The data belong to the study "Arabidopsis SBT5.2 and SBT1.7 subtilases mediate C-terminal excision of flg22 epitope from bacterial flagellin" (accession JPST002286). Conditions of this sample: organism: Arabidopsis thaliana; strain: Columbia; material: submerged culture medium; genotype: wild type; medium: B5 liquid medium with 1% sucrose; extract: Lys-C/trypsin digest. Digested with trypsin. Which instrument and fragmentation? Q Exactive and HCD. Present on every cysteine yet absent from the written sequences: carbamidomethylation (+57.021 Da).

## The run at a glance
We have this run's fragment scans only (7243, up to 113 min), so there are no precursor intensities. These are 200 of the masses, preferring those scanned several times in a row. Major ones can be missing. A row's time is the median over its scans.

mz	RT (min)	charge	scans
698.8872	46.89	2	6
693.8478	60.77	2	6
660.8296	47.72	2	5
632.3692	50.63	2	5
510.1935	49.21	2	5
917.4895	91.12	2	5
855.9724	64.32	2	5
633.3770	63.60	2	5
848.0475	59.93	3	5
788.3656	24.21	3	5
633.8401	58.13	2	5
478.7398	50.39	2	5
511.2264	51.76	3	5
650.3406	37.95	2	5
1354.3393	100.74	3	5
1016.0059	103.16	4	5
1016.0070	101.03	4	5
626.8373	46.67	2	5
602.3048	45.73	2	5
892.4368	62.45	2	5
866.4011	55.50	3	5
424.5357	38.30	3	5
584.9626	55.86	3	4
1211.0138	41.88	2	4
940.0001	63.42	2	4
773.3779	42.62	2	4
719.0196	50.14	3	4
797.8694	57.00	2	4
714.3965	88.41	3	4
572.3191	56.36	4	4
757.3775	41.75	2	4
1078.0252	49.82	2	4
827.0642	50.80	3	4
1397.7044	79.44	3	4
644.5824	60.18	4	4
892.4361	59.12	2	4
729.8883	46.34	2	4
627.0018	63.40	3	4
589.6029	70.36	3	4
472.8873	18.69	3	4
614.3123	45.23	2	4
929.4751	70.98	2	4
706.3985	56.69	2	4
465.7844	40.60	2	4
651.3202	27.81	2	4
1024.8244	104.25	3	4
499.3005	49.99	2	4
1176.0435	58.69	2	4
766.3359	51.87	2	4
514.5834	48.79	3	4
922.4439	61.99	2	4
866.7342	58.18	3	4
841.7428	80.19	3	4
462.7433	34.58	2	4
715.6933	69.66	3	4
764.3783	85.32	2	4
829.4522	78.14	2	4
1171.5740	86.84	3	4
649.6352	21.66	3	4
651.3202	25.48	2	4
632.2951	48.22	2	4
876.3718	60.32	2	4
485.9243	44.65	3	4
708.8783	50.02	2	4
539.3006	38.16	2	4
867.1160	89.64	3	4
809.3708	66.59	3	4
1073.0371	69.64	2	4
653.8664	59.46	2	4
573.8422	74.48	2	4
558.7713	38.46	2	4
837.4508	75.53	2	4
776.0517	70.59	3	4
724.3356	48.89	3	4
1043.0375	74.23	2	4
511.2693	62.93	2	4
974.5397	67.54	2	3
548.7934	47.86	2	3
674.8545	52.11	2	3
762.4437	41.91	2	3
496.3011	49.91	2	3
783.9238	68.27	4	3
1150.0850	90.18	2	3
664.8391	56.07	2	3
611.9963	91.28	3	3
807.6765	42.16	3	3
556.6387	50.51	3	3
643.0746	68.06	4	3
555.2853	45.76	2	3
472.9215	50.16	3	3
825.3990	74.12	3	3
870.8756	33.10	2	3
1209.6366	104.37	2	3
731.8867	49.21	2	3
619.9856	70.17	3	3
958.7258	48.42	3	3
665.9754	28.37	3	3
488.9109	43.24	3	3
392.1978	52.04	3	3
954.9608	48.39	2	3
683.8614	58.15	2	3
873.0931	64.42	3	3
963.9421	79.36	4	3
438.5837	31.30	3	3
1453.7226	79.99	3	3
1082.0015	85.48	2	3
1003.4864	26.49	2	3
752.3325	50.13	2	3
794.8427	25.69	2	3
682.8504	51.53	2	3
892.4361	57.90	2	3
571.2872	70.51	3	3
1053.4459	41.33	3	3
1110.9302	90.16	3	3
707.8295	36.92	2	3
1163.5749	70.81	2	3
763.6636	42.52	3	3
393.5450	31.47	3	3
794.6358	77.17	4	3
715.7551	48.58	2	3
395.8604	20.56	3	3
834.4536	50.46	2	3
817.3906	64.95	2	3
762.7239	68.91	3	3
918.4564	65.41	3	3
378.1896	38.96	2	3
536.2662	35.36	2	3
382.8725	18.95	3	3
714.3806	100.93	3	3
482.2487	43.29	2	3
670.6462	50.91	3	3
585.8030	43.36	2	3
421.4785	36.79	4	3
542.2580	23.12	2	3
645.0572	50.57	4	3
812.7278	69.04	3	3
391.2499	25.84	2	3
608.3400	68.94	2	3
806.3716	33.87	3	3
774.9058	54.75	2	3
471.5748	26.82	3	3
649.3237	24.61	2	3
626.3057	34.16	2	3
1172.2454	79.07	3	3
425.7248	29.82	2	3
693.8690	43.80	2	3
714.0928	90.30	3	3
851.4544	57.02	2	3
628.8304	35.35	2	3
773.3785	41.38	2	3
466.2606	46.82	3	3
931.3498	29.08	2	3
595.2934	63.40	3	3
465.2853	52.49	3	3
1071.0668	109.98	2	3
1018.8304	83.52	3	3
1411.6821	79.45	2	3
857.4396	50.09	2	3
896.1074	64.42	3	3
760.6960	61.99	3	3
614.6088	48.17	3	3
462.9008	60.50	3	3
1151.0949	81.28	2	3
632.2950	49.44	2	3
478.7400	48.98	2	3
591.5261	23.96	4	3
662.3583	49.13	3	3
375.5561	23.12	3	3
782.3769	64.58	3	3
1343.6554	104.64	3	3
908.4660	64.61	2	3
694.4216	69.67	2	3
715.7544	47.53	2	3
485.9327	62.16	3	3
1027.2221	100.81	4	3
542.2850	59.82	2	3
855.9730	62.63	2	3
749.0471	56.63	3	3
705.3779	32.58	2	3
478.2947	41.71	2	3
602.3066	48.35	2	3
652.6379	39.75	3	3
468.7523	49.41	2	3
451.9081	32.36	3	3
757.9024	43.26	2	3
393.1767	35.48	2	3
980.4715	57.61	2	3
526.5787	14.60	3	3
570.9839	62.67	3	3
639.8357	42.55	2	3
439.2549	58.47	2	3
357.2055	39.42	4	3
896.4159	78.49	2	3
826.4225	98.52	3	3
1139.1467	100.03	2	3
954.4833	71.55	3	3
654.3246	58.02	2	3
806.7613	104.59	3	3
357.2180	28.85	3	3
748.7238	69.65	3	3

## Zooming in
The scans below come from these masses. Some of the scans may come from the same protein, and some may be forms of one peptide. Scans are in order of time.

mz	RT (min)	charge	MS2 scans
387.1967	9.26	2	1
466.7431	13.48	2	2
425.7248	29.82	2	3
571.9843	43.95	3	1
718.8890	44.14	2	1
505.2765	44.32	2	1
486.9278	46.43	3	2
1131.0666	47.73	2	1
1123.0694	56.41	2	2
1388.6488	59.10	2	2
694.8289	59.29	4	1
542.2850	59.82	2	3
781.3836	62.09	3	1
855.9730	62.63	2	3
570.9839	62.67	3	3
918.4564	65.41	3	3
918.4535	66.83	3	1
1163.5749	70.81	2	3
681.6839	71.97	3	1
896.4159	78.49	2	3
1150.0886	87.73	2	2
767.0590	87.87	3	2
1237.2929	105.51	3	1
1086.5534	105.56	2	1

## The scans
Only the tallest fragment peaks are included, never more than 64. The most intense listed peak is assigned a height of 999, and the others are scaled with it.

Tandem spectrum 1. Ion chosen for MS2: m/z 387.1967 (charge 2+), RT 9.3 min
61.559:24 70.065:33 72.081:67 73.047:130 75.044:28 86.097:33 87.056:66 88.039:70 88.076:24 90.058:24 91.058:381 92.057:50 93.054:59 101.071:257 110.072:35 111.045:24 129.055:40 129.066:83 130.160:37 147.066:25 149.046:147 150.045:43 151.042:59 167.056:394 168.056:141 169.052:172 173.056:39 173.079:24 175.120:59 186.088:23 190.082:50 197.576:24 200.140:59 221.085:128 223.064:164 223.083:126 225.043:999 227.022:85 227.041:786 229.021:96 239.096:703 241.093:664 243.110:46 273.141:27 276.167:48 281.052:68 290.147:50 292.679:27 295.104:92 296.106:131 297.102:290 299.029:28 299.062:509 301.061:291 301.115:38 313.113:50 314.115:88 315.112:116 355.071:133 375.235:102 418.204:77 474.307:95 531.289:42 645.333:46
What each peak is: 101.071 is a2, 129.066 is b2, 418.204 is y3, 88.039 is imm D, 87.056 is imm N, 175.120 is y1, 290.147 is y2, 645.333 is y5, 243.110 is b3, 531.289 is y4, 86.097 is imm L/I
Peptide matches:
1. GANLQDR	high, 90%
Protein: Probable glucan endo-1,3-beta-glucosidase At4g16260 (At4g16260, Q8VZJ2, Arabidopsis thaliana)

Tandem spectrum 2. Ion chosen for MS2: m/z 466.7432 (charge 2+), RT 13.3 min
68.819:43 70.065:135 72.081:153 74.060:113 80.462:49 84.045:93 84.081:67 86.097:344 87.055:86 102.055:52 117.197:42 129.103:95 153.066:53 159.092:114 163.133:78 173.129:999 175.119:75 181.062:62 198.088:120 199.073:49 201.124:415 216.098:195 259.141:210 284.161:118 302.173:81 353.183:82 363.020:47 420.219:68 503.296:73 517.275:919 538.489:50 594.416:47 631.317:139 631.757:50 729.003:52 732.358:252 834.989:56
What each peak is: 173.129 is a2, 517.275 is y5, 201.124 is b2, 86.097 is imm L/I, 732.358 is y7, 259.141 is y5 2+, 216.098 is int TN, 631.317 is y6, 70.065 is imm P, 198.088 is int TN-H2O, 284.161 is b3-H2O, 74.060 is imm T, 87.055 is imm N, 302.173 is b3, 175.119 is y1, 420.219 is y4
Peptide matches:
1. SLTNPSSAR	very high, 99%
Protein: Probable glucan endo-1,3-beta-glucosidase At4g16260 (At4g16260, Q8VZJ2, Arabidopsis thaliana)

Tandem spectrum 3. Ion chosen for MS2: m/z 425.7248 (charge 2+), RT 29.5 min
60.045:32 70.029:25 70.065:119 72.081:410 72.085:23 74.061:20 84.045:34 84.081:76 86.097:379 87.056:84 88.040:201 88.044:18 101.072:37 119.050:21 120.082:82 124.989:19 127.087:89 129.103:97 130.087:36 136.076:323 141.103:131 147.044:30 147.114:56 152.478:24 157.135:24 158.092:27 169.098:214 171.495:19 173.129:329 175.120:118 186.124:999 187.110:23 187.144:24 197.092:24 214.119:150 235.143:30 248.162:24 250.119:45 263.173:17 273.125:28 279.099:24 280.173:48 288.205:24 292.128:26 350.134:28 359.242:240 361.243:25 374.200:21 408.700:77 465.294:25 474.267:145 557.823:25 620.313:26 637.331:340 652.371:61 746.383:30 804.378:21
What each peak is: 186.124 is a2, 72.081 is imm V, 86.097 is imm L/I, 637.331 is y5, 136.076 is imm Y, 359.242 is y3, 88.040 is imm D, 214.119 is b2, 474.267 is y4, 175.120 is y1, 87.056 is a1, 350.134 is int YDA, 158.092 is y1-NH3, 620.313 is y5-NH3, 197.092 is b2-NH3, 279.099 is int YD, 288.205 is y2
Peptide matches:
1. NVYDALR	very high, 99%
Protein: Probable glucan endo-1,3-beta-glucosidase At4g16260 (At4g16260, Q8VZJ2, Arabidopsis thaliana)

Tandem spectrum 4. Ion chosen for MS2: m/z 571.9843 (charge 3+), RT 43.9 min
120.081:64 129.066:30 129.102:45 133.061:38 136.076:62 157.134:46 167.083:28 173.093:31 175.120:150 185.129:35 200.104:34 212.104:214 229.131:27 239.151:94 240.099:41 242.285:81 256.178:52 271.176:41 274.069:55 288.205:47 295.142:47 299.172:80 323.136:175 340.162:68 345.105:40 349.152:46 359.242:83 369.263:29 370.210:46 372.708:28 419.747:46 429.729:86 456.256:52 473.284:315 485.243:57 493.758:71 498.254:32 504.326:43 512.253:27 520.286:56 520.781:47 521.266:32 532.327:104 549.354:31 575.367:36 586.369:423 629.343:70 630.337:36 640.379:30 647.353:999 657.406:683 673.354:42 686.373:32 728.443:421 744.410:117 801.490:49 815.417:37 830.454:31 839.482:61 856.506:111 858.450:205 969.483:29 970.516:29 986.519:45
What each peak is: 647.353 is b5, 657.406 is y6, 586.369 is y5, 728.443 is y7, 473.284 is y4, 212.104 is int PN, 858.450 is b7, 175.120 is y1, 744.410 is b6, 856.506 is y8, 532.327 is b4, 239.151 is b2-NH3, 429.729 is b7 2+, 359.242 is y3, 299.172 is int ALN, 493.758 is b8 2+, 629.343 is b5-H2O, 340.162 is int PNQ, 136.076 is imm Y, 839.482 is y8-NH3, 485.243 is b8-NH3 2+, 456.256 is y4-NH3, 256.178 is b2, 288.205 is y2, 157.134 is int AL-CO, 370.210 is int AALN, 673.354 is y12 2+, 271.176 is y2-NH3, 185.129 is int AL, 200.104 is int QA, 830.454 is a7, 640.379 is y6-NH3, 369.263 is b3, 969.483 is b8-NH3, 372.708 is b6 2+
Peptide matches:
1. VRLYDPNQAALNALR	very high, 99%
Protein: Probable glucan endo-1,3-beta-glucosidase At4g16260 (At4g16260, Q8VZJ2, Arabidopsis thaliana)

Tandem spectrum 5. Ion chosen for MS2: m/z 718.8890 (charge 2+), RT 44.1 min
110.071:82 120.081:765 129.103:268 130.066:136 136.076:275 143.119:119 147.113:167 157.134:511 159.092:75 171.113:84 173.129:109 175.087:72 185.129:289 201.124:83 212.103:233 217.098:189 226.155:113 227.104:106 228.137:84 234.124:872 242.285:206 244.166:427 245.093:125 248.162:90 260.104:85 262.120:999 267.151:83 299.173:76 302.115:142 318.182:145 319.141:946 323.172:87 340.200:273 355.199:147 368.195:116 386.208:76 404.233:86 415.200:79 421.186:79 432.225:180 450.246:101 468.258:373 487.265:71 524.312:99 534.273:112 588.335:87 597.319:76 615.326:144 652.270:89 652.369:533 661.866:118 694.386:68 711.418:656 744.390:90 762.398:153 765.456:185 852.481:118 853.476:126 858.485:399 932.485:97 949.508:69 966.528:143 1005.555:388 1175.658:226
What each peak is: 262.120 is b2, 319.141 is b3, 234.124 is a2, 120.081 is imm F, 711.418 is y6, 244.166 is y2, 858.485 is y7, 1005.555 is y8, 468.258 is int PNKQ, 340.200 is int PNK, 129.103 is y1-H2O, 212.103 is int PN, 1175.658 is y10, 432.225 is b4, 147.113 is y1, 355.199 is y3-NH3, 318.182 is int FGL, 302.115 is b3-NH3, 245.093 is b2-NH3, 143.119 is int GL-CO, 661.866 is y11 2+, 226.155 is y2-H2O, 588.335 is y10 2+, 404.233 is a4, 171.113 is int GL, 415.200 is b4-NH3, 487.265 is int FPNK, 694.386 is y6-NH3
Peptide matches:
1. NFGLFFPNKQPK	very high, 99%
Protein: Probable glucan endo-1,3-beta-glucosidase At4g16260 (At4g16260, Q8VZJ2, Arabidopsis thaliana)

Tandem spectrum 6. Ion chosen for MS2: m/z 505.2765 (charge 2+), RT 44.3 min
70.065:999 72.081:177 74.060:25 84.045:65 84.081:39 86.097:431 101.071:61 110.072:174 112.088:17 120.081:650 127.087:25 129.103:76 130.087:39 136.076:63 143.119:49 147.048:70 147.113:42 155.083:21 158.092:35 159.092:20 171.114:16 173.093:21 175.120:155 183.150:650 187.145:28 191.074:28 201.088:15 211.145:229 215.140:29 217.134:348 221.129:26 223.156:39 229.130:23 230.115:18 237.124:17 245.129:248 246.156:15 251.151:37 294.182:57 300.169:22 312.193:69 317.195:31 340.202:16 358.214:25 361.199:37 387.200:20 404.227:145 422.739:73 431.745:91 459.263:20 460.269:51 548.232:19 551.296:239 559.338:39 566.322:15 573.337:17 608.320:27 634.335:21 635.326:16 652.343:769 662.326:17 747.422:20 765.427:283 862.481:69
What each peak is: 70.065 is imm P, 652.343 is y6, 120.081 is imm F, 183.150 is int PI-CO, 86.097 is imm L/I, 217.134 is a2, 765.427 is y7, 245.129 is b2, 551.296 is y5, 211.145 is int PI, 175.120 is y1, 404.227 is y4, 431.745 is y8 2+, 422.739 is y8-H2O 2+, 862.481 is y8, 312.193 is int PIT, 294.182 is int PIT-H2O, 158.092 is y1-NH3, 317.195 is y3, 215.140 is int IT, 187.145 is int IT-CO, 358.214 is b3, 74.060 is imm T, 229.130 is y2-NH3, 300.169 is y3-NH3, 634.335 is y6-H2O, 459.263 is b4, 387.200 is y4-NH3, 747.422 is y7-H2O, 230.115 is int SAA, 112.088 is imm R-NH3, 340.202 is b3-H2O, 246.156 is y2
Peptide matches:
1. FPITFSAAR	very high, 99%
Protein: Probable glucan endo-1,3-beta-glucosidase At4g16260 (At4g16260, Q8VZJ2, Arabidopsis thaliana)

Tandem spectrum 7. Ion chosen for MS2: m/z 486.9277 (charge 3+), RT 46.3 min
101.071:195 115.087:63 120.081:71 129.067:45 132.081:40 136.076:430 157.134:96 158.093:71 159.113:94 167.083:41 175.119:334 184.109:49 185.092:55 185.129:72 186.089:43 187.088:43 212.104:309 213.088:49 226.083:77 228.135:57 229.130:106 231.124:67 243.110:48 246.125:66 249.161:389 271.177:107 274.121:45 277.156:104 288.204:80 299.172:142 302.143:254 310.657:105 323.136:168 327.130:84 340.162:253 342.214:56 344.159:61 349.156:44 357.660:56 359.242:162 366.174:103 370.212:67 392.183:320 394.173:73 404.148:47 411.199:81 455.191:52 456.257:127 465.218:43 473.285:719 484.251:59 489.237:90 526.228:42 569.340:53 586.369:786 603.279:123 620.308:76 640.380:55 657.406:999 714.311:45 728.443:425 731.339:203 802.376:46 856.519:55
Relative to scan 4, the neutral mass is about 255.17 Da lighter. Shared peaks include scan 4's y1, y2, y3, y4, y5, y6 and y7. Shifted by that mass: scan 4's b4 to 277.156 (b2 here), b5 to 392.183 (b3 here), b6 to 489.237 (b4 here), b7 to 603.279 (b5 here).
What each peak is: 657.406 is y6, 586.369 is y5, 473.285 is y4, 136.076 is imm Y, 728.443 is y7, 249.161 is a2, 175.119 is y1, 392.183 is b3, 212.104 is int PN, 340.162 is int PNQ, 731.339 is b6, 101.071 is imm Q, 359.242 is y3, 299.172 is int ALN, 456.257 is y4-NH3, 603.279 is b5, 271.177 is y2-NH3, 277.156 is b2, 157.134 is int AL-CO, 489.237 is b4, 327.130 is int DPN, 411.199 is int PNQA, 288.204 is y2, 185.129 is int AL, 158.093 is y1-NH3, 370.212 is int AALN, 228.135 is int LN, 342.214 is y3-NH3, 640.380 is y6-NH3, 185.092 is int DP-CO, 569.340 is y5-NH3, 455.191 is int DPNQ, 213.088 is int DP, 184.109 is int PN-CO, 243.110 is int NQ, 802.376 is b7, 714.311 is b6-NH3, 186.089 is int NA
Peptide matches:
1. LYDPNQAALNALR	very high, 99%
Protein: Probable glucan endo-1,3-beta-glucosidase At4g16260 (At4g16260, Q8VZJ2, Arabidopsis thaliana)

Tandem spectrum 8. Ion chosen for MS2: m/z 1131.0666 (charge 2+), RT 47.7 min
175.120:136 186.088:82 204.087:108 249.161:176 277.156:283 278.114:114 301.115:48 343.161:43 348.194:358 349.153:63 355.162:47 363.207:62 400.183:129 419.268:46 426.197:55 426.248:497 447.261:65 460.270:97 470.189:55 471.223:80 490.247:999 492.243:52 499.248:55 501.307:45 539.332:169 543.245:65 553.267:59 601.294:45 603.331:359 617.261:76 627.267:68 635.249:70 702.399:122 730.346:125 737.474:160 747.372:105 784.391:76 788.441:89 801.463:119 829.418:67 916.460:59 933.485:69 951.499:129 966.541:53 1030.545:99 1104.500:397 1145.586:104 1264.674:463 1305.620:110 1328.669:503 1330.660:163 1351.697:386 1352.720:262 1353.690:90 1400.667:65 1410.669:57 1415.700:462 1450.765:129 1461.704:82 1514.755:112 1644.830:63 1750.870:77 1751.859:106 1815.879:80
What each peak is: 490.247 is y4, 1328.669 is y13, 426.248 is y4-CH4SO, 1264.674 is y13-CH4SO, 1415.700 is y14, 1351.697 is y14-CH4SO, 603.331 is y5, 348.194 is b3, 277.156 is b2, 249.161 is a2, 539.332 is y5-CH4SO, 737.474 is y7-CH4SO, 175.120 is y1, 1450.765 is y15-CH4SO, 400.183 is int VGNE, 730.346 is b7-NH3, 702.399 is y6, 801.463 is y7, 1514.755 is y15, 1751.859 is y18-CH4SO iso1, 747.372 is b7, 1030.545 is y10, 1750.870 is y18-CH4SO, 829.418 is b8-NH3, 447.261 is b4, 966.541 is y10-CH4SO, 301.115 is int GNE, 419.268 is a4, 601.294 is b6-NH3, 343.161 is int NEV
Peptide matches:
1. YIAVGNEVSPSNGGDVVLPAM(ox)R	very high, 99%
Protein: Probable glucan endo-1,3-beta-glucosidase At4g16260 (At4g16260, Q8VZJ2, Arabidopsis thaliana)

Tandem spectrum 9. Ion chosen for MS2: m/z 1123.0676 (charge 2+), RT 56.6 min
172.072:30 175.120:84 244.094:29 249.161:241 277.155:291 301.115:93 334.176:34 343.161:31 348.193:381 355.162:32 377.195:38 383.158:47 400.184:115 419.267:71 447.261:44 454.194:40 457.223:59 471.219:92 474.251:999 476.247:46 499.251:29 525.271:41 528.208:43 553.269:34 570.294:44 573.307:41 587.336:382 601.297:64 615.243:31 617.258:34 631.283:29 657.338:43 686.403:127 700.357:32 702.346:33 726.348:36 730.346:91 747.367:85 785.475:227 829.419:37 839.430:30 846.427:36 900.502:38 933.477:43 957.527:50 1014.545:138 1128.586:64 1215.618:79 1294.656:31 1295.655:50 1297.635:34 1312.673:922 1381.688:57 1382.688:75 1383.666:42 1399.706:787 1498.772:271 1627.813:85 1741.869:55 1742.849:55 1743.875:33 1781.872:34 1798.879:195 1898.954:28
Compared with scan 8, this peptide measures about 16.00 Da lighter. Shared peaks include that scan's b2, b3, b4, b7 and y1. Moved by the same mass: that scan's y4 to 474.251, y5 to 587.336, y6 to 686.403, y7 to 785.475, y10 to 1014.545.
What each peak is: 474.251 is y4, 1312.673 is y13, 1399.706 is y14, 587.336 is y5, 348.193 is b3, 277.155 is b2, 1498.772 is y15, 249.161 is a2, 785.475 is y7, 1798.879 is y18, 1014.545 is y10, 686.403 is y6, 400.184 is int VGNE, 301.115 is int GNE, 730.346 is b7-NH3, 1627.813 is y16, 747.367 is b7, 175.120 is y1, 1215.618 is y12, 1382.688 is y14-NH3, 419.267 is a4, 601.297 is b6-NH3, 1128.586 is y11, 457.223 is y4-NH3, 1381.688 is y14-H2O, 1741.869 is y17, 1295.655 is y13-NH3, 957.527 is y9, 447.261 is b4, 933.477 is b9, 528.208 is int PSNGGD, 900.502 is y8, 377.195 is y3, 829.419 is b8-NH3, 700.357 is y14 2+, 343.161 is int NEV, 1294.656 is y13-H2O, 172.072 is int GN, 244.094 is int NE
Peptide matches:
1. YIAVGNEVSPSNGGDVVLPAMR	very high, 99%
Protein: Probable glucan endo-1,3-beta-glucosidase At4g16260 (At4g16260, Q8VZJ2, Arabidopsis thaliana)

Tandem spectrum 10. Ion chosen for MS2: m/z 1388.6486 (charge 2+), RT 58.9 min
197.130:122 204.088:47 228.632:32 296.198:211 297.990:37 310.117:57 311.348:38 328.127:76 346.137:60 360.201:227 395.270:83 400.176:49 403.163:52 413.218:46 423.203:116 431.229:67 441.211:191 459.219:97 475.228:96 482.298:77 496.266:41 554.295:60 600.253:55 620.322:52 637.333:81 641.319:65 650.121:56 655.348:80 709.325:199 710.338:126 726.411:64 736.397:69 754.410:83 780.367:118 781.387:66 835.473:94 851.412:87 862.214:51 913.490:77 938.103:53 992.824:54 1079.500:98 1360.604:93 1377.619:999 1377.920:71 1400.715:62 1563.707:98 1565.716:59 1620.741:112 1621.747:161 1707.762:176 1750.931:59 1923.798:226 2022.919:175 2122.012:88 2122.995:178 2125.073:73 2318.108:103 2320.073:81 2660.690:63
What each peak is: 1377.619 is y14, 360.201 is y3, 1923.798 is y19, 296.198 is int PVV, 709.325 is y6, 441.211 is b6-H2O, 1707.762 is y17, 2022.919 is y20, 1621.747 is y16 iso1, 197.130 is int PV, 780.367 is y7, 1620.741 is y16, 2318.108 is y23, 1563.707 is y15, 1079.500 is y11, 459.219 is b6, 475.228 is y4, 835.473 is b10-H2O, 1360.604 is y14-NH3, 2122.012 is y21, 851.412 is y8, 754.410 is b9, 395.270 is int PVVV, 637.333 is b8-H2O, 655.348 is b8, 482.298 is int PVVVS, 328.127 is b5-H2O, 736.397 is b9-H2O, 431.229 is a6, 346.137 is b5
Peptide matches:
1. SGGGSLPVVVSESGWPSNGGNAASFDNAR	very high, 99%
Protein: Probable glucan endo-1,3-beta-glucosidase At4g16260 (At4g16260, Q8VZJ2, Arabidopsis thaliana)

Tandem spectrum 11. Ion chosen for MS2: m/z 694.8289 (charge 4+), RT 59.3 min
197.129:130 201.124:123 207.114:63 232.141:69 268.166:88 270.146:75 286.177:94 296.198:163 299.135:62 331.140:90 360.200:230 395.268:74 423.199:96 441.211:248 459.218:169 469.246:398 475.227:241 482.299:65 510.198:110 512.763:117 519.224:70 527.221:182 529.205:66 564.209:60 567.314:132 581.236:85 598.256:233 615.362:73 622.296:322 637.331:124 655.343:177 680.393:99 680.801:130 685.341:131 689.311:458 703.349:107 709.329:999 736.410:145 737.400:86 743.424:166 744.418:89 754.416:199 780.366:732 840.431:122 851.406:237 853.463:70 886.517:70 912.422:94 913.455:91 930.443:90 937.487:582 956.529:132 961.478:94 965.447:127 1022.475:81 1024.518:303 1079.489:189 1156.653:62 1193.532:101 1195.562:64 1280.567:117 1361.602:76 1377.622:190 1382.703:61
Same neutral mass as scan 10, in a different charge state and at about the same time. The peaks in common include that scan's b9, y3, y4, y6, y7, y8, y11 and y14.
What each peak is: 709.329 is y6, 780.366 is y7, 689.311 is y14 2+, 622.296 is y5, 441.211 is b6-H2O, 475.227 is y4, 851.406 is y8, 360.200 is y3, 754.416 is b9, 1377.622 is y14, 1079.489 is y11, 527.221 is int PSNGGN, 655.343 is b8, 459.218 is b6, 296.198 is int PVV, 736.410 is b9-H2O, 197.129 is int PV, 680.801 is y14-NH3 2+, 965.447 is y9, 637.331 is b8-H2O, 201.124 is int SL, 1280.567 is y13, 1193.532 is y12, 286.177 is int VVS, 331.140 is int SGW, 268.166 is int VVS-H2O, 1022.475 is y10, 395.268 is int PVVV, 482.299 is int PVVVS, 299.135 is int PSN
Peptide matches:
1. SGGGSLPVVVSESGWPSNGGNAASFDNAR	very high, 99%
Protein: Probable glucan endo-1,3-beta-glucosidase At4g16260 (At4g16260, Q8VZJ2, Arabidopsis thaliana)

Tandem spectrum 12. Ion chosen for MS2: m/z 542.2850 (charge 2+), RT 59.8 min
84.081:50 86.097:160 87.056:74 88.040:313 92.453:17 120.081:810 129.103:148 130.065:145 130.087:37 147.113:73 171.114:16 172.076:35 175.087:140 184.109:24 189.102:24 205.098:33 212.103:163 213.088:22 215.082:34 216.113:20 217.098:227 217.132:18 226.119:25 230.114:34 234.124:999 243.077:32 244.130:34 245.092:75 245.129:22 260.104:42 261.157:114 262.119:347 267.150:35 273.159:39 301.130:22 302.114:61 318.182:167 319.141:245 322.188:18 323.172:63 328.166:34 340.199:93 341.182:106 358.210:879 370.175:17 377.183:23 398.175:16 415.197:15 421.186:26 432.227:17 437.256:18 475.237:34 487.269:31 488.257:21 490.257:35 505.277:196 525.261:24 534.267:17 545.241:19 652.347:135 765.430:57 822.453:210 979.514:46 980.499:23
Against scan 5, the neutral mass is about 353.21 Da lighter. Shared peaks include that scan's b2, b3, b4 and y1. Shifted by that mass: scan 5's y6 to 358.210 (y3 here), y7 to 505.277 (y4 here), y8 to 652.347 (y5 here), y10 to 822.453 (y7 here).
What each peak is: 234.124 is a2, 358.210 is y3, 120.081 is imm F, 262.119 is b2, 319.141 is b3, 822.453 is y7, 505.277 is y4, 318.182 is int FGL, 212.103 is int PN, 86.097 is imm L/I, 129.103 is y1-H2O, 652.347 is y5, 261.157 is y2, 341.182 is y3-NH3, 340.199 is y3-H2O, 245.092 is b2-NH3, 87.056 is a1, 147.113 is y1, 302.114 is b3-NH3, 765.430 is y6, 84.081 is imm K-NH3, 130.087 is y1-NH3, 244.130 is y2-NH3, 205.098 is int FG, 487.269 is y4-H2O, 184.109 is int PN-CO, 245.129 is int FP, 301.130 is b3-H2O, 488.257 is y4-NH3, 217.132 is int FP-CO, 432.227 is b4, 171.114 is int GL, 415.197 is b4-NH3
Peptide matches:
1. NFGLFFPNK	very high, 99%
Protein: Probable glucan endo-1,3-beta-glucosidase At4g16260 (At4g16260, Q8VZJ2, Arabidopsis thaliana)

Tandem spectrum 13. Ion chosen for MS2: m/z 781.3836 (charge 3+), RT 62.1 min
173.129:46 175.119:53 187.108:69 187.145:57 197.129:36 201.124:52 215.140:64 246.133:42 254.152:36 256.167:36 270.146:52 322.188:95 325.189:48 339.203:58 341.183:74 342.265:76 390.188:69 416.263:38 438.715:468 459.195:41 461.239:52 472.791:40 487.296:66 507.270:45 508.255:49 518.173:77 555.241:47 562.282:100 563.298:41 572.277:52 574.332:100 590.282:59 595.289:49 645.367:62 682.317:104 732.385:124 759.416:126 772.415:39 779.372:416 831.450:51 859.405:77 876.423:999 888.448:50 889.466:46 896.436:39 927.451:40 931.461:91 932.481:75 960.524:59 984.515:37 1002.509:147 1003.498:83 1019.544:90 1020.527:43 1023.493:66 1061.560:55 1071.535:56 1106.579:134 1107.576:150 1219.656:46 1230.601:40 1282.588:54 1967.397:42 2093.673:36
What each peak is: 876.423 is y8, 438.715 is y8 2+, 779.372 is y7, 682.317 is y6, 322.188 is y2, 859.405 is y8-NH3, 341.183 is b4-H2O, 390.188 is y7 2+, 187.108 is b2, 1023.493 is y9, 215.140 is int TL, 187.145 is int TL-CO, 1061.560 is b10, 175.119 is y1, 270.146 is b3-H2O, 508.255 is y4, 595.289 is y5, 555.241 is int PPSSGE, 197.129 is int TL-H2O
Peptide matches:
1. VSTAIDM(ox)TLIGNSFPPSSGEFR	high, 90%
Protein: Probable glucan endo-1,3-beta-glucosidase At4g16260 (At4g16260, Q8VZJ2, Arabidopsis thaliana)

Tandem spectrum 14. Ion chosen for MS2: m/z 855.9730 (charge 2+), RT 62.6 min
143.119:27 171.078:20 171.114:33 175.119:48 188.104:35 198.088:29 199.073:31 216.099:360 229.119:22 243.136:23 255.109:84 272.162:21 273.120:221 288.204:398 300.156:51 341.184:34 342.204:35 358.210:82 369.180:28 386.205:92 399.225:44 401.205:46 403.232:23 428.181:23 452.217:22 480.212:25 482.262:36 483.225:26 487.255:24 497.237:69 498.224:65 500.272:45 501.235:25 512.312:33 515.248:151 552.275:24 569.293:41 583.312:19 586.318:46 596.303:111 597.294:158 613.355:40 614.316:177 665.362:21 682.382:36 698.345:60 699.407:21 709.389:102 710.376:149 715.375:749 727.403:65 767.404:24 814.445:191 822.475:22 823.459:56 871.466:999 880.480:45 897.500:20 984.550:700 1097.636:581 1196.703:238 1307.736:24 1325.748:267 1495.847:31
What each peak is: 871.466 is y8, 715.375 is y6, 984.550 is y9, 1097.636 is y10, 288.204 is y2, 216.099 is b2, 1325.748 is y12, 1196.703 is y11, 273.120 is b3, 814.445 is y7, 614.316 is b6, 597.294 is b6-NH3, 515.248 is b5, 710.376 is b7-NH3, 596.303 is b6-H2O, 709.389 is b7-H2O, 386.205 is b4, 255.109 is b3-H2O, 358.210 is a4, 497.237 is b5-H2O, 727.403 is b7, 498.224 is b5-NH3, 698.345 is y6-NH3, 823.459 is b8-NH3, 300.156 is int GIE, 175.119 is y1, 401.205 is int TGIE, 586.318 is a6, 880.480 is b9-NH3, 399.225 is int GIEV, 188.104 is a2, 342.204 is int IEV, 171.114 is int GI, 1495.847 is y14, 199.073 is b2-NH3, 198.088 is b2-H2O, 369.180 is b4-NH3, 143.119 is int GI-CO, 1307.736 is y12-H2O, 487.255 is y4-NH3, 403.232 is y3, 428.181 is int PNTD, 243.136 is int IE, 229.119 is int EV, 822.475 is b8-H2O, 272.162 is int TGI, 699.407 is a7, 897.500 is b9
Peptide matches:
1. NTGIEVIIGVPNTDLR	very high, 99%
Protein: Probable glucan endo-1,3-beta-glucosidase At4g16260 (At4g16260, Q8VZJ2, Arabidopsis thaliana)

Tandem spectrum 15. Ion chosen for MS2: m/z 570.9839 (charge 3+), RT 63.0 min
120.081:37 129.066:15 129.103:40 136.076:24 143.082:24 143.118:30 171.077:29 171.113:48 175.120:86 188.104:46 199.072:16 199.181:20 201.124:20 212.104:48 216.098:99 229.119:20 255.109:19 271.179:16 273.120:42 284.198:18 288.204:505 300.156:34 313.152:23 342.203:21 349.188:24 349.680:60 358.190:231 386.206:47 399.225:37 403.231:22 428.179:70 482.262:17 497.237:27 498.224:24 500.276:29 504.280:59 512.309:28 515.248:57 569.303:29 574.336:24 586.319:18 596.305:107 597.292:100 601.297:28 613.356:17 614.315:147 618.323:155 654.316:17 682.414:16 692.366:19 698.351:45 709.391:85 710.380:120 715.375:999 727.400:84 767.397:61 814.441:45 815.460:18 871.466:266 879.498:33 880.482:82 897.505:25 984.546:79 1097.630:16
The same neutral mass as scan 14, at another charge and at about the same time. Shared peaks include that scan's y1, y2, y3, y6, y7, y8, y9 and y10.
What each peak is: 715.375 is y6, 288.204 is y2, 871.466 is y8, 358.190 is y6 2+, 618.323 is y5, 614.315 is b6, 710.380 is b7-NH3, 596.305 is b6-H2O, 597.292 is b6-NH3, 216.098 is b2, 175.120 is y1, 709.391 is b7-H2O, 727.400 is b7, 880.482 is b9-NH3, 984.546 is y9, 428.179 is int PNTD, 349.680 is y6-NH3 2+, 504.280 is y4, 515.248 is b5, 212.104 is int PN, 171.113 is int GI, 386.206 is b4, 188.104 is a2, 814.441 is y7, 698.351 is y6-NH3, 273.120 is b3, 399.225 is int GIEV, 300.156 is int GIE, 879.498 is b9-H2O, 143.118 is int GI-CO, 601.297 is y5-NH3, 497.237 is b5-H2O, 897.505 is b9, 498.224 is b5-NH3, 349.188 is y6-H2O 2+, 313.152 is int PNT, 403.231 is y3, 342.203 is int IEV, 229.119 is int EV, 201.124 is int EV-CO, 255.109 is b3-H2O, 284.198 is int IIG, 586.319 is a6, 271.179 is y2-NH3, 199.072 is b2-NH3, 1097.630 is y10
Peptide matches:
1. NTGIEVIIGVPNTDLR	very high, 99%
Protein: Probable glucan endo-1,3-beta-glucosidase At4g16260 (At4g16260, Q8VZJ2, Arabidopsis thaliana)

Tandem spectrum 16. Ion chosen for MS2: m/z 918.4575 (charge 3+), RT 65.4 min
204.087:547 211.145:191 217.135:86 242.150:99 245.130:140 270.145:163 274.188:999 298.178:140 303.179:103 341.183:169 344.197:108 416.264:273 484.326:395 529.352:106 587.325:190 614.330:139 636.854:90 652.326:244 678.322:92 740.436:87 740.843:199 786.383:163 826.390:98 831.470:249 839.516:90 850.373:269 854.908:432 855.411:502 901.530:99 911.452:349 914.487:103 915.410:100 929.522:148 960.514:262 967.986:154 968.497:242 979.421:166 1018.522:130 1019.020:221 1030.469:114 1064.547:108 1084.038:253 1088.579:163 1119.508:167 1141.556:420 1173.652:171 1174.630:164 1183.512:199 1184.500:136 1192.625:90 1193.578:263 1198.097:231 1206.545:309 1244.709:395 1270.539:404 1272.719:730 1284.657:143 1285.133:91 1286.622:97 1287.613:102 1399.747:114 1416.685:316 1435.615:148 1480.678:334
What each peak is: 274.188 is y2, 855.411 is y16 2+ iso1, 854.908 is y16 2+, 1141.556 is y21 2+, 911.452 is y17 2+, 1084.038 is y20 2+, 652.326 is y12 2+, 1198.097 is y22 2+, 1019.020 is y19 2+ iso1, 341.183 is b4-H2O, 270.145 is b3-H2O, 967.986 is y18 2+, 1018.522 is y19 2+, 826.390 is y15 2+, 1286.622 is b13-NH3
Peptide matches:
1. VSTAIDMTLIGNSFPPSSGEFRGDVR	high, 90%
Protein: Probable glucan endo-1,3-beta-glucosidase At4g16260 (At4g16260, Q8VZJ2, Arabidopsis thaliana)

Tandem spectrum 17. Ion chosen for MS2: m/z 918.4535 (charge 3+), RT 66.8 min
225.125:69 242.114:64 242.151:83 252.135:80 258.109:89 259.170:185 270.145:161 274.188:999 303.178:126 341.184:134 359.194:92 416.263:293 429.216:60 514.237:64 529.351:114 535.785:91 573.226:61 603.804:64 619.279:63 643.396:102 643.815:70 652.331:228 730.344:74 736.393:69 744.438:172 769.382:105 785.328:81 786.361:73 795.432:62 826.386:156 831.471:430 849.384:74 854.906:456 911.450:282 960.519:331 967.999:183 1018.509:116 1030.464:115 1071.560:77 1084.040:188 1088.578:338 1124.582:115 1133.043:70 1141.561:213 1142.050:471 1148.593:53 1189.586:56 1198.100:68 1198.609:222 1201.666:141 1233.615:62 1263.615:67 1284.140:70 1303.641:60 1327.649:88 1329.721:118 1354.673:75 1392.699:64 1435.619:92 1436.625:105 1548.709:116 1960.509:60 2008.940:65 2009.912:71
Same precursor as scan 16. The peaks in common include that scan's y15 2+, y16 2+, y17 2+, y18 2+, y19 2+, y20 2+, y21 2+ and y22 2+.
What each peak is: 274.188 is y2, 854.906 is y16 2+, 911.450 is y17 2+, 652.331 is y12 2+, 1198.609 is b12-H2O, 1141.561 is y21 2+, 1084.040 is y20 2+, 967.999 is y18 2+, 270.145 is b3-H2O, 826.386 is y15 2+, 341.184 is b4-H2O, 1018.509 is y19 2+, 769.382 is y14 2+, 359.194 is b4, 1327.649 is y25 2+, 643.815 is y12-NH3 2+, 1284.140 is y24 2+, 1133.043 is y21-NH3 2+, 1198.100 is y22 2+, 603.804 is y11 2+, 1233.615 is y23 2+, 1303.641 is b13, 429.216 is y4-NH3, 1189.586 is y22-NH3 2+
Peptide matches:
1. VSTAIDMTLIGNSFPPSSGEFRGDVR	very high, 99%
Protein: Probable glucan endo-1,3-beta-glucosidase At4g16260 (At4g16260, Q8VZJ2, Arabidopsis thaliana)

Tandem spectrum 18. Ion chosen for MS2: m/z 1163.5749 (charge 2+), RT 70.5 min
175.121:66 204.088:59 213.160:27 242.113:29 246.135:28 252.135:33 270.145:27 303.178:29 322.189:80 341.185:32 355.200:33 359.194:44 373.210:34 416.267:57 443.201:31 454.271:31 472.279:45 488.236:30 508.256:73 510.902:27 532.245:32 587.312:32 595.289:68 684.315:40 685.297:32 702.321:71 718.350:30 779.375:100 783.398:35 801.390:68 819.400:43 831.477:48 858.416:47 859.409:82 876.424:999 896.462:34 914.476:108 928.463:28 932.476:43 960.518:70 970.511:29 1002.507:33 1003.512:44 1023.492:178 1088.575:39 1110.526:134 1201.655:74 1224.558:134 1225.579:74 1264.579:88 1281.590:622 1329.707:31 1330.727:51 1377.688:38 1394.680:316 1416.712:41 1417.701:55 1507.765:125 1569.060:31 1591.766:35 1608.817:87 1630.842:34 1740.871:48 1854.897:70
Against scan 13, this peptide measures about 15.99 Da lighter. The peaks in common include that scan's y1, y2, y4, y5, y7, y8 and y9.
What each peak is: 876.424 is y8, 1281.590 is y12, 1394.680 is y13, 1023.492 is y9, 1110.526 is y10, 1224.558 is y11, 1507.765 is y14, 914.476 is b9-H2O, 779.375 is y7, 1264.579 is y12-NH3, 1608.817 is y15, 859.409 is y8-NH3, 322.189 is y2, 508.256 is y4, 1854.897 is y17, 801.390 is b8-H2O, 595.289 is y5, 175.121 is y1, 858.416 is y8-H2O, 472.279 is b5, 359.194 is b4, 932.476 is b9, 819.400 is b8, 1591.766 is y15-NH3, 373.210 is int STAI, 587.312 is b6, 341.185 is b4-H2O, 454.271 is b5-H2O, 718.350 is b7, 270.145 is b3-H2O
Peptide matches:
1. VSTAIDMTLIGNSFPPSSGEFR	very high, 99%
Protein: Probable glucan endo-1,3-beta-glucosidase At4g16260 (At4g16260, Q8VZJ2, Arabidopsis thaliana)

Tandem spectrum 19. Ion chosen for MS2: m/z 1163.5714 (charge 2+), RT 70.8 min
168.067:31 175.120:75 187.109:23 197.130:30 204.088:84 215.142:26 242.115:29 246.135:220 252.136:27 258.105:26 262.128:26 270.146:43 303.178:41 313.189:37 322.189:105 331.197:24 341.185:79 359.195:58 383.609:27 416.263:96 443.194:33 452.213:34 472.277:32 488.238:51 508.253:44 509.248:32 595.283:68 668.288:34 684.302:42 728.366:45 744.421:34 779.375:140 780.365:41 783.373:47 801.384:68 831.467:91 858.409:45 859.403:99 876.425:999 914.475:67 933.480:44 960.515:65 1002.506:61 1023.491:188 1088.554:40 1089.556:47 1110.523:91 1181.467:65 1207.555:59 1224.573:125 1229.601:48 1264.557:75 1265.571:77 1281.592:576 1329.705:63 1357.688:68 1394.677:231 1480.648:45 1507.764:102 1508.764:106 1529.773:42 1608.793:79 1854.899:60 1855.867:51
Same precursor as scan 18 and at about the same time. Recurring here: that scan's y9, y10, y11, y12, y13, y14, y15 and y17.
What each peak is: 876.425 is y8, 1281.592 is y12, 1394.677 is y13, 1023.491 is y9, 779.375 is y7, 1224.573 is y11, 1508.764 is y14 iso1, 322.189 is y2, 1507.764 is y14, 859.403 is y8-NH3, 1110.523 is y10, 341.185 is b4-H2O, 1608.793 is y15, 1265.571 is y12-NH3 iso1, 1264.557 is y12-NH3, 175.120 is y1, 801.384 is b8-H2O, 595.283 is y5, 914.475 is b9-H2O, 1854.899 is y17, 1207.555 is y11-NH3, 359.195 is b4, 858.409 is y8-H2O, 508.253 is y4, 270.146 is b3-H2O, 1529.773 is b15-H2O, 472.277 is b5, 197.130 is int TL-H2O, 215.142 is int TL, 331.197 is a4, 187.109 is b2
Peptide matches:
1. VSTAIDMTLIGNSFPPSSGEFR	very high, 99%
Protein: Probable glucan endo-1,3-beta-glucosidase At4g16260 (At4g16260, Q8VZJ2, Arabidopsis thaliana)

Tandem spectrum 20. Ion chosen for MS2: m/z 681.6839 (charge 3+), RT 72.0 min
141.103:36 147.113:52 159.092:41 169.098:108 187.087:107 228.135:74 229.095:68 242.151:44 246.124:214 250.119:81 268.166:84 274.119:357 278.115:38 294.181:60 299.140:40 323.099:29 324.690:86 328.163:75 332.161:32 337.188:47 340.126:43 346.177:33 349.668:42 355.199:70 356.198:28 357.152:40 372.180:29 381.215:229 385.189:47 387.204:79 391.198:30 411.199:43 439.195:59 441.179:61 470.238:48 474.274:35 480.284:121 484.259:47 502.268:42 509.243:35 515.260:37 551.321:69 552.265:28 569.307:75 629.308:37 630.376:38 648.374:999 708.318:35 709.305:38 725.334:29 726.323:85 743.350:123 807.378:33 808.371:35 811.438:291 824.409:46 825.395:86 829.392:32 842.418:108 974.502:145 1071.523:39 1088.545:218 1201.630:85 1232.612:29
What each peak is: 648.374 is y6, 274.119 is b2, 811.438 is y7, 381.215 is y3, 1088.545 is y9, 246.124 is a2, 974.502 is y8, 743.350 is b6, 480.284 is y4, 169.098 is int PA, 842.418 is b7, 825.395 is b7-NH3, 324.690 is y6 2+, 1201.630 is y10, 726.323 is b6-NH3, 268.166 is int PAV, 250.119 is int NY-CO, 387.204 is b3, 328.163 is int NNV, 228.135 is int LN, 355.199 is int PAVS, 551.321 is y5, 229.095 is int NN, 441.179 is int NYY, 294.181 is y2, 147.113 is y1, 470.238 is int LQNN, 824.409 is b7-H2O, 242.151 is int LQ, 502.268 is int PAVSF, 159.092 is imm W, 357.152 is int QNN, 1071.523 is y9-NH3, 278.115 is int NY, 629.308 is b5, 515.260 is b4, 141.103 is int PA-CO, 332.161 is int YPA, 391.198 is int LNY, 1232.612 is b10, 725.334 is b6-H2O
Peptide matches:
1. SWLQNNVLNYYPAVSFK	very high, 99%
Protein: Probable glucan endo-1,3-beta-glucosidase At4g16260 (At4g16260, Q8VZJ2, Arabidopsis thaliana)

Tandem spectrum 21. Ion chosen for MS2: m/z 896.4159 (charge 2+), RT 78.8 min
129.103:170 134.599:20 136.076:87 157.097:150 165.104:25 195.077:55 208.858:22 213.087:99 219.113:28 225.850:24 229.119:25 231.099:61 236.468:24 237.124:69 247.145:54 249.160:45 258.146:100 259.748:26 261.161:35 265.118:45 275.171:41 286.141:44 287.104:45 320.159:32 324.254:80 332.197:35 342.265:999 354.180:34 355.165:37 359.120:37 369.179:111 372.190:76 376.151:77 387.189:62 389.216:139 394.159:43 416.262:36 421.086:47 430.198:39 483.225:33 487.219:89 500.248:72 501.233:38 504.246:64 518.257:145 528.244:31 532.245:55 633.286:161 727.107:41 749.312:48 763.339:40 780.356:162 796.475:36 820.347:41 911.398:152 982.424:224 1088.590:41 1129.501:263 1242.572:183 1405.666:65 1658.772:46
What each peak is: 1129.501 is y9, 982.424 is y8, 1242.572 is y10, 129.103 is a2, 780.356 is y6, 633.286 is y5, 911.398 is y7, 157.097 is b2, 518.257 is y4, 389.216 is y3, 369.179 is b4-H2O, 258.146 is a3, 213.087 is int ET-H2O, 136.076 is imm Y, 376.151 is int ETY-H2O, 372.190 is y3-NH3, 500.248 is y4-H2O, 237.124 is int TY-CO, 1405.666 is y11, 387.189 is b4, 231.099 is int ET, 532.245 is b5-H2O, 265.118 is int TY, 286.141 is b3, 394.159 is int ETY, 275.171 is y2, 763.339 is y6-NH3, 501.233 is y4-NH3, 359.120 is int DEN, 332.197 is int LFA, 261.161 is int LF, 219.113 is int FA, 229.119 is int VE
Peptide matches:
1. GVETYLFAMFDENQK	very high, 99%
Protein: Probable glucan endo-1,3-beta-glucosidase At4g16260 (At4g16260, Q8VZJ2, Arabidopsis thaliana)

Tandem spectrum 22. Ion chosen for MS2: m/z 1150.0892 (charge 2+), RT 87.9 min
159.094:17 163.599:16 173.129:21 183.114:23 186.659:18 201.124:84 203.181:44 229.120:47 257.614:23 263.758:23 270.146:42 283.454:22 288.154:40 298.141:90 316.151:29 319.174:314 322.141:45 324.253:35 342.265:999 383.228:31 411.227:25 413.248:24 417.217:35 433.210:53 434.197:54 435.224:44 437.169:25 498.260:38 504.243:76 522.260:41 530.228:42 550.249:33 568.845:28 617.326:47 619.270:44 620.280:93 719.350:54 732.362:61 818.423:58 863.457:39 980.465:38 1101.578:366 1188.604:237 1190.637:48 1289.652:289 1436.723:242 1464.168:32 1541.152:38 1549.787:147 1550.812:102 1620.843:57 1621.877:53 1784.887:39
What each peak is: 1101.578 is y10, 319.174 is y3, 1289.652 is y12, 1436.723 is y13, 1188.604 is y11, 620.280 is y5, 298.141 is b3-H2O, 201.124 is a2, 732.362 is b7-H2O, 818.423 is y7, 1620.843 is y15, 434.197 is y4, 719.350 is y6, 433.210 is int FTSP, 229.120 is b2, 322.141 is int SYA, 435.224 is int LSYA, 288.154 is a3, 863.457 is b8, 498.260 is b5-H2O, 383.228 is int PSVV, 316.151 is b3, 411.227 is b4-H2O, 159.094 is imm W
Peptide matches:
1. DISLSYALFTSPSVVVWDGSR	very high, 99%
Protein: Probable glucan endo-1,3-beta-glucosidase At4g16260 (At4g16260, Q8VZJ2, Arabidopsis thaliana)

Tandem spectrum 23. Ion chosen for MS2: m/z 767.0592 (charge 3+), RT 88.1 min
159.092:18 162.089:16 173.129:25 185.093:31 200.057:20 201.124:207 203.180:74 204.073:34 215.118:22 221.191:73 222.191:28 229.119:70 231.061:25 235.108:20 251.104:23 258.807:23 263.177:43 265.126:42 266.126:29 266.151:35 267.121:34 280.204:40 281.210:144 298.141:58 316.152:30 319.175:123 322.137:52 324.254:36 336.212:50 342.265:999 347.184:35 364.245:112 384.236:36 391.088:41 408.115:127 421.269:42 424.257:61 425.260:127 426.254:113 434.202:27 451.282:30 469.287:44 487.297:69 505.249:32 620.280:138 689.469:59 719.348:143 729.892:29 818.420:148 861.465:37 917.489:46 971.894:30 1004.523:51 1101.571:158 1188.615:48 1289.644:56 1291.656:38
Same neutral mass as scan 22, in a different charge state and at about the same time. Shared peaks include scan 22's y3, y4, y5, y6, y7, y10, y11 and y12.
What each peak is: 201.124 is a2, 1101.571 is y10, 818.420 is y7, 719.348 is y6, 620.280 is y5, 319.175 is y3, 229.119 is b2, 298.141 is b3-H2O, 1289.644 is y12, 1004.523 is y9, 1188.615 is y11, 917.489 is y8, 316.152 is b3, 434.202 is y4, 159.092 is imm W
Peptide matches:
1. DISLSYALFTSPSVVVWDGSR	very high, 99%
Protein: Probable glucan endo-1,3-beta-glucosidase At4g16260 (At4g16260, Q8VZJ2, Arabidopsis thaliana)

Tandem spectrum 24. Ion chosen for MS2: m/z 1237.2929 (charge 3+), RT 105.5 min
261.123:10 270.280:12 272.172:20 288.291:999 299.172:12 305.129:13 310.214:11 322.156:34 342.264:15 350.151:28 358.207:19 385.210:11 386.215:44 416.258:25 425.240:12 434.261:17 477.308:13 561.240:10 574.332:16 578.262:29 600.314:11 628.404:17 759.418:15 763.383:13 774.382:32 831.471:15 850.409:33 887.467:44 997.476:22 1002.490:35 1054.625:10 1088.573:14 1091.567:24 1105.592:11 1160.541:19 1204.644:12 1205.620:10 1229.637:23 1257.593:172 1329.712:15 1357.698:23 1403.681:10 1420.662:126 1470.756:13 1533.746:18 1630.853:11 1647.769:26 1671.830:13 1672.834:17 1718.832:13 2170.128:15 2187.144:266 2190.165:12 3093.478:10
What each peak is: 1257.593 is y10, 1420.662 is y11, 887.467 is b7, 386.215 is y3, 322.156 is a2, 850.409 is y7, 774.382 is b6, 578.262 is b4, 350.151 is b2, 1647.769 is y13, 1091.567 is b9, 997.476 is y8, 272.172 is y2, 1160.541 is y9, 1533.746 is y12, 1718.832 is y14, 763.383 is y6, 425.240 is int IDPV, 299.172 is int LAN, 1204.644 is b10, 600.314 is y5, 310.214 is int PVI, 1403.681 is y25-NH3 2+
Peptide matches:
1. WYIDPVIGFLTSTNSALLANIYPYFSYVDNPR	very high, 99%
Protein: Probable glucan endo-1,3-beta-glucosidase At4g16260 (At4g16260, Q8VZJ2, Arabidopsis thaliana)

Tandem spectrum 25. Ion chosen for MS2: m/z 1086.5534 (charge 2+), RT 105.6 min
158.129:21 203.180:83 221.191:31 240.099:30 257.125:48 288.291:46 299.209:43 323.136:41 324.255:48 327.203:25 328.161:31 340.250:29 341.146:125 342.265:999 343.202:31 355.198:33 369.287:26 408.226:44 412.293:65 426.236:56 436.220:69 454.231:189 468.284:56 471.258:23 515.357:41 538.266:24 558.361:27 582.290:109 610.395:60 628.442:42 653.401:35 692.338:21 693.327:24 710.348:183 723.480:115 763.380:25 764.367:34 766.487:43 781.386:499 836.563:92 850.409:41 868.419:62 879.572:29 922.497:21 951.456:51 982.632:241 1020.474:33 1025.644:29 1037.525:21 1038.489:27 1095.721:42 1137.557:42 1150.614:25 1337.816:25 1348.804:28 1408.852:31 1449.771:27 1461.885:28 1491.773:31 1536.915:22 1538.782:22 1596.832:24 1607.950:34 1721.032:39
What each peak is: 1449.771 is y13, 1150.614 is y10, 1596.832 is y14, 1037.525 is y9, 922.497 is y8
Peptide matches:
1. GYQNLFDALLDVVYSAVER	high, 90%
Protein: Probable glucan endo-1,3-beta-glucosidase At4g16260 (At4g16260, Q8VZJ2, Arabidopsis thaliana)

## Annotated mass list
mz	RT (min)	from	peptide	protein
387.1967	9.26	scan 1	GANLQDR	At4g16260
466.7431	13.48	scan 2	SLTNPSSAR	At4g16260
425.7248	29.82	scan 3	NVYDALR	At4g16260
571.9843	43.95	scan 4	VRLYDPNQAALNALR	At4g16260
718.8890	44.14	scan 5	NFGLFFPNKQPK	At4g16260
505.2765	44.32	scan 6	FPITFSAAR	At4g16260
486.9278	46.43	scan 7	LYDPNQAALNALR	At4g16260
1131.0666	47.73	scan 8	YIAVGNEVSPSNGGDVVLPAM(ox)R	At4g16260
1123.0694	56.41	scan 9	YIAVGNEVSPSNGGDVVLPAMR	At4g16260
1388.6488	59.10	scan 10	SGGGSLPVVVSESGWPSNGGNAASFDNAR	At4g16260
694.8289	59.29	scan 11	SGGGSLPVVVSESGWPSNGGNAASFDNAR	At4g16260
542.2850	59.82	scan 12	NFGLFFPNK	At4g16260
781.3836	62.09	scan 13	VSTAIDM(ox)TLIGNSFPPSSGEFR	At4g16260
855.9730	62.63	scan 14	NTGIEVIIGVPNTDLR	At4g16260
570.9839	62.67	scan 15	NTGIEVIIGVPNTDLR	At4g16260
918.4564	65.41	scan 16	VSTAIDMTLIGNSFPPSSGEFRGDVR	At4g16260
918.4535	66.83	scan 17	VSTAIDMTLIGNSFPPSSGEFRGDVR	At4g16260
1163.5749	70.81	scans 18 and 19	VSTAIDMTLIGNSFPPSSGEFR	At4g16260
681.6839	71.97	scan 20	SWLQNNVLNYYPAVSFK	At4g16260
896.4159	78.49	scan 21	GVETYLFAMFDENQK	At4g16260
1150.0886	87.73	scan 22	DISLSYALFTSPSVVVWDGSR	At4g16260
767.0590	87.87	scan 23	DISLSYALFTSPSVVVWDGSR	At4g16260
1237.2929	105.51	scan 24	WYIDPVIGFLTSTNSALLANIYPYFSYVDNPR	At4g16260
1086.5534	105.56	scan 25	GYQNLFDALLDVVYSAVER	At4g16260

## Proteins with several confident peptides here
- Scans 1, 2, 3, 4, 5, 6, 7, 8, 9, 10, 11, 12, 13, 14, 15, 16, 17, 18, 19, 20, 21, 22, 23, 24 and 25: 18 peptides of Probable glucan endo-1,3-beta-glucosidase At4g16260 (At4g16260, Q8VZJ2, Arabidopsis thaliana). These scans cover residues 53-145, 148-274, 297-311 and 318-338 of its 344 residues.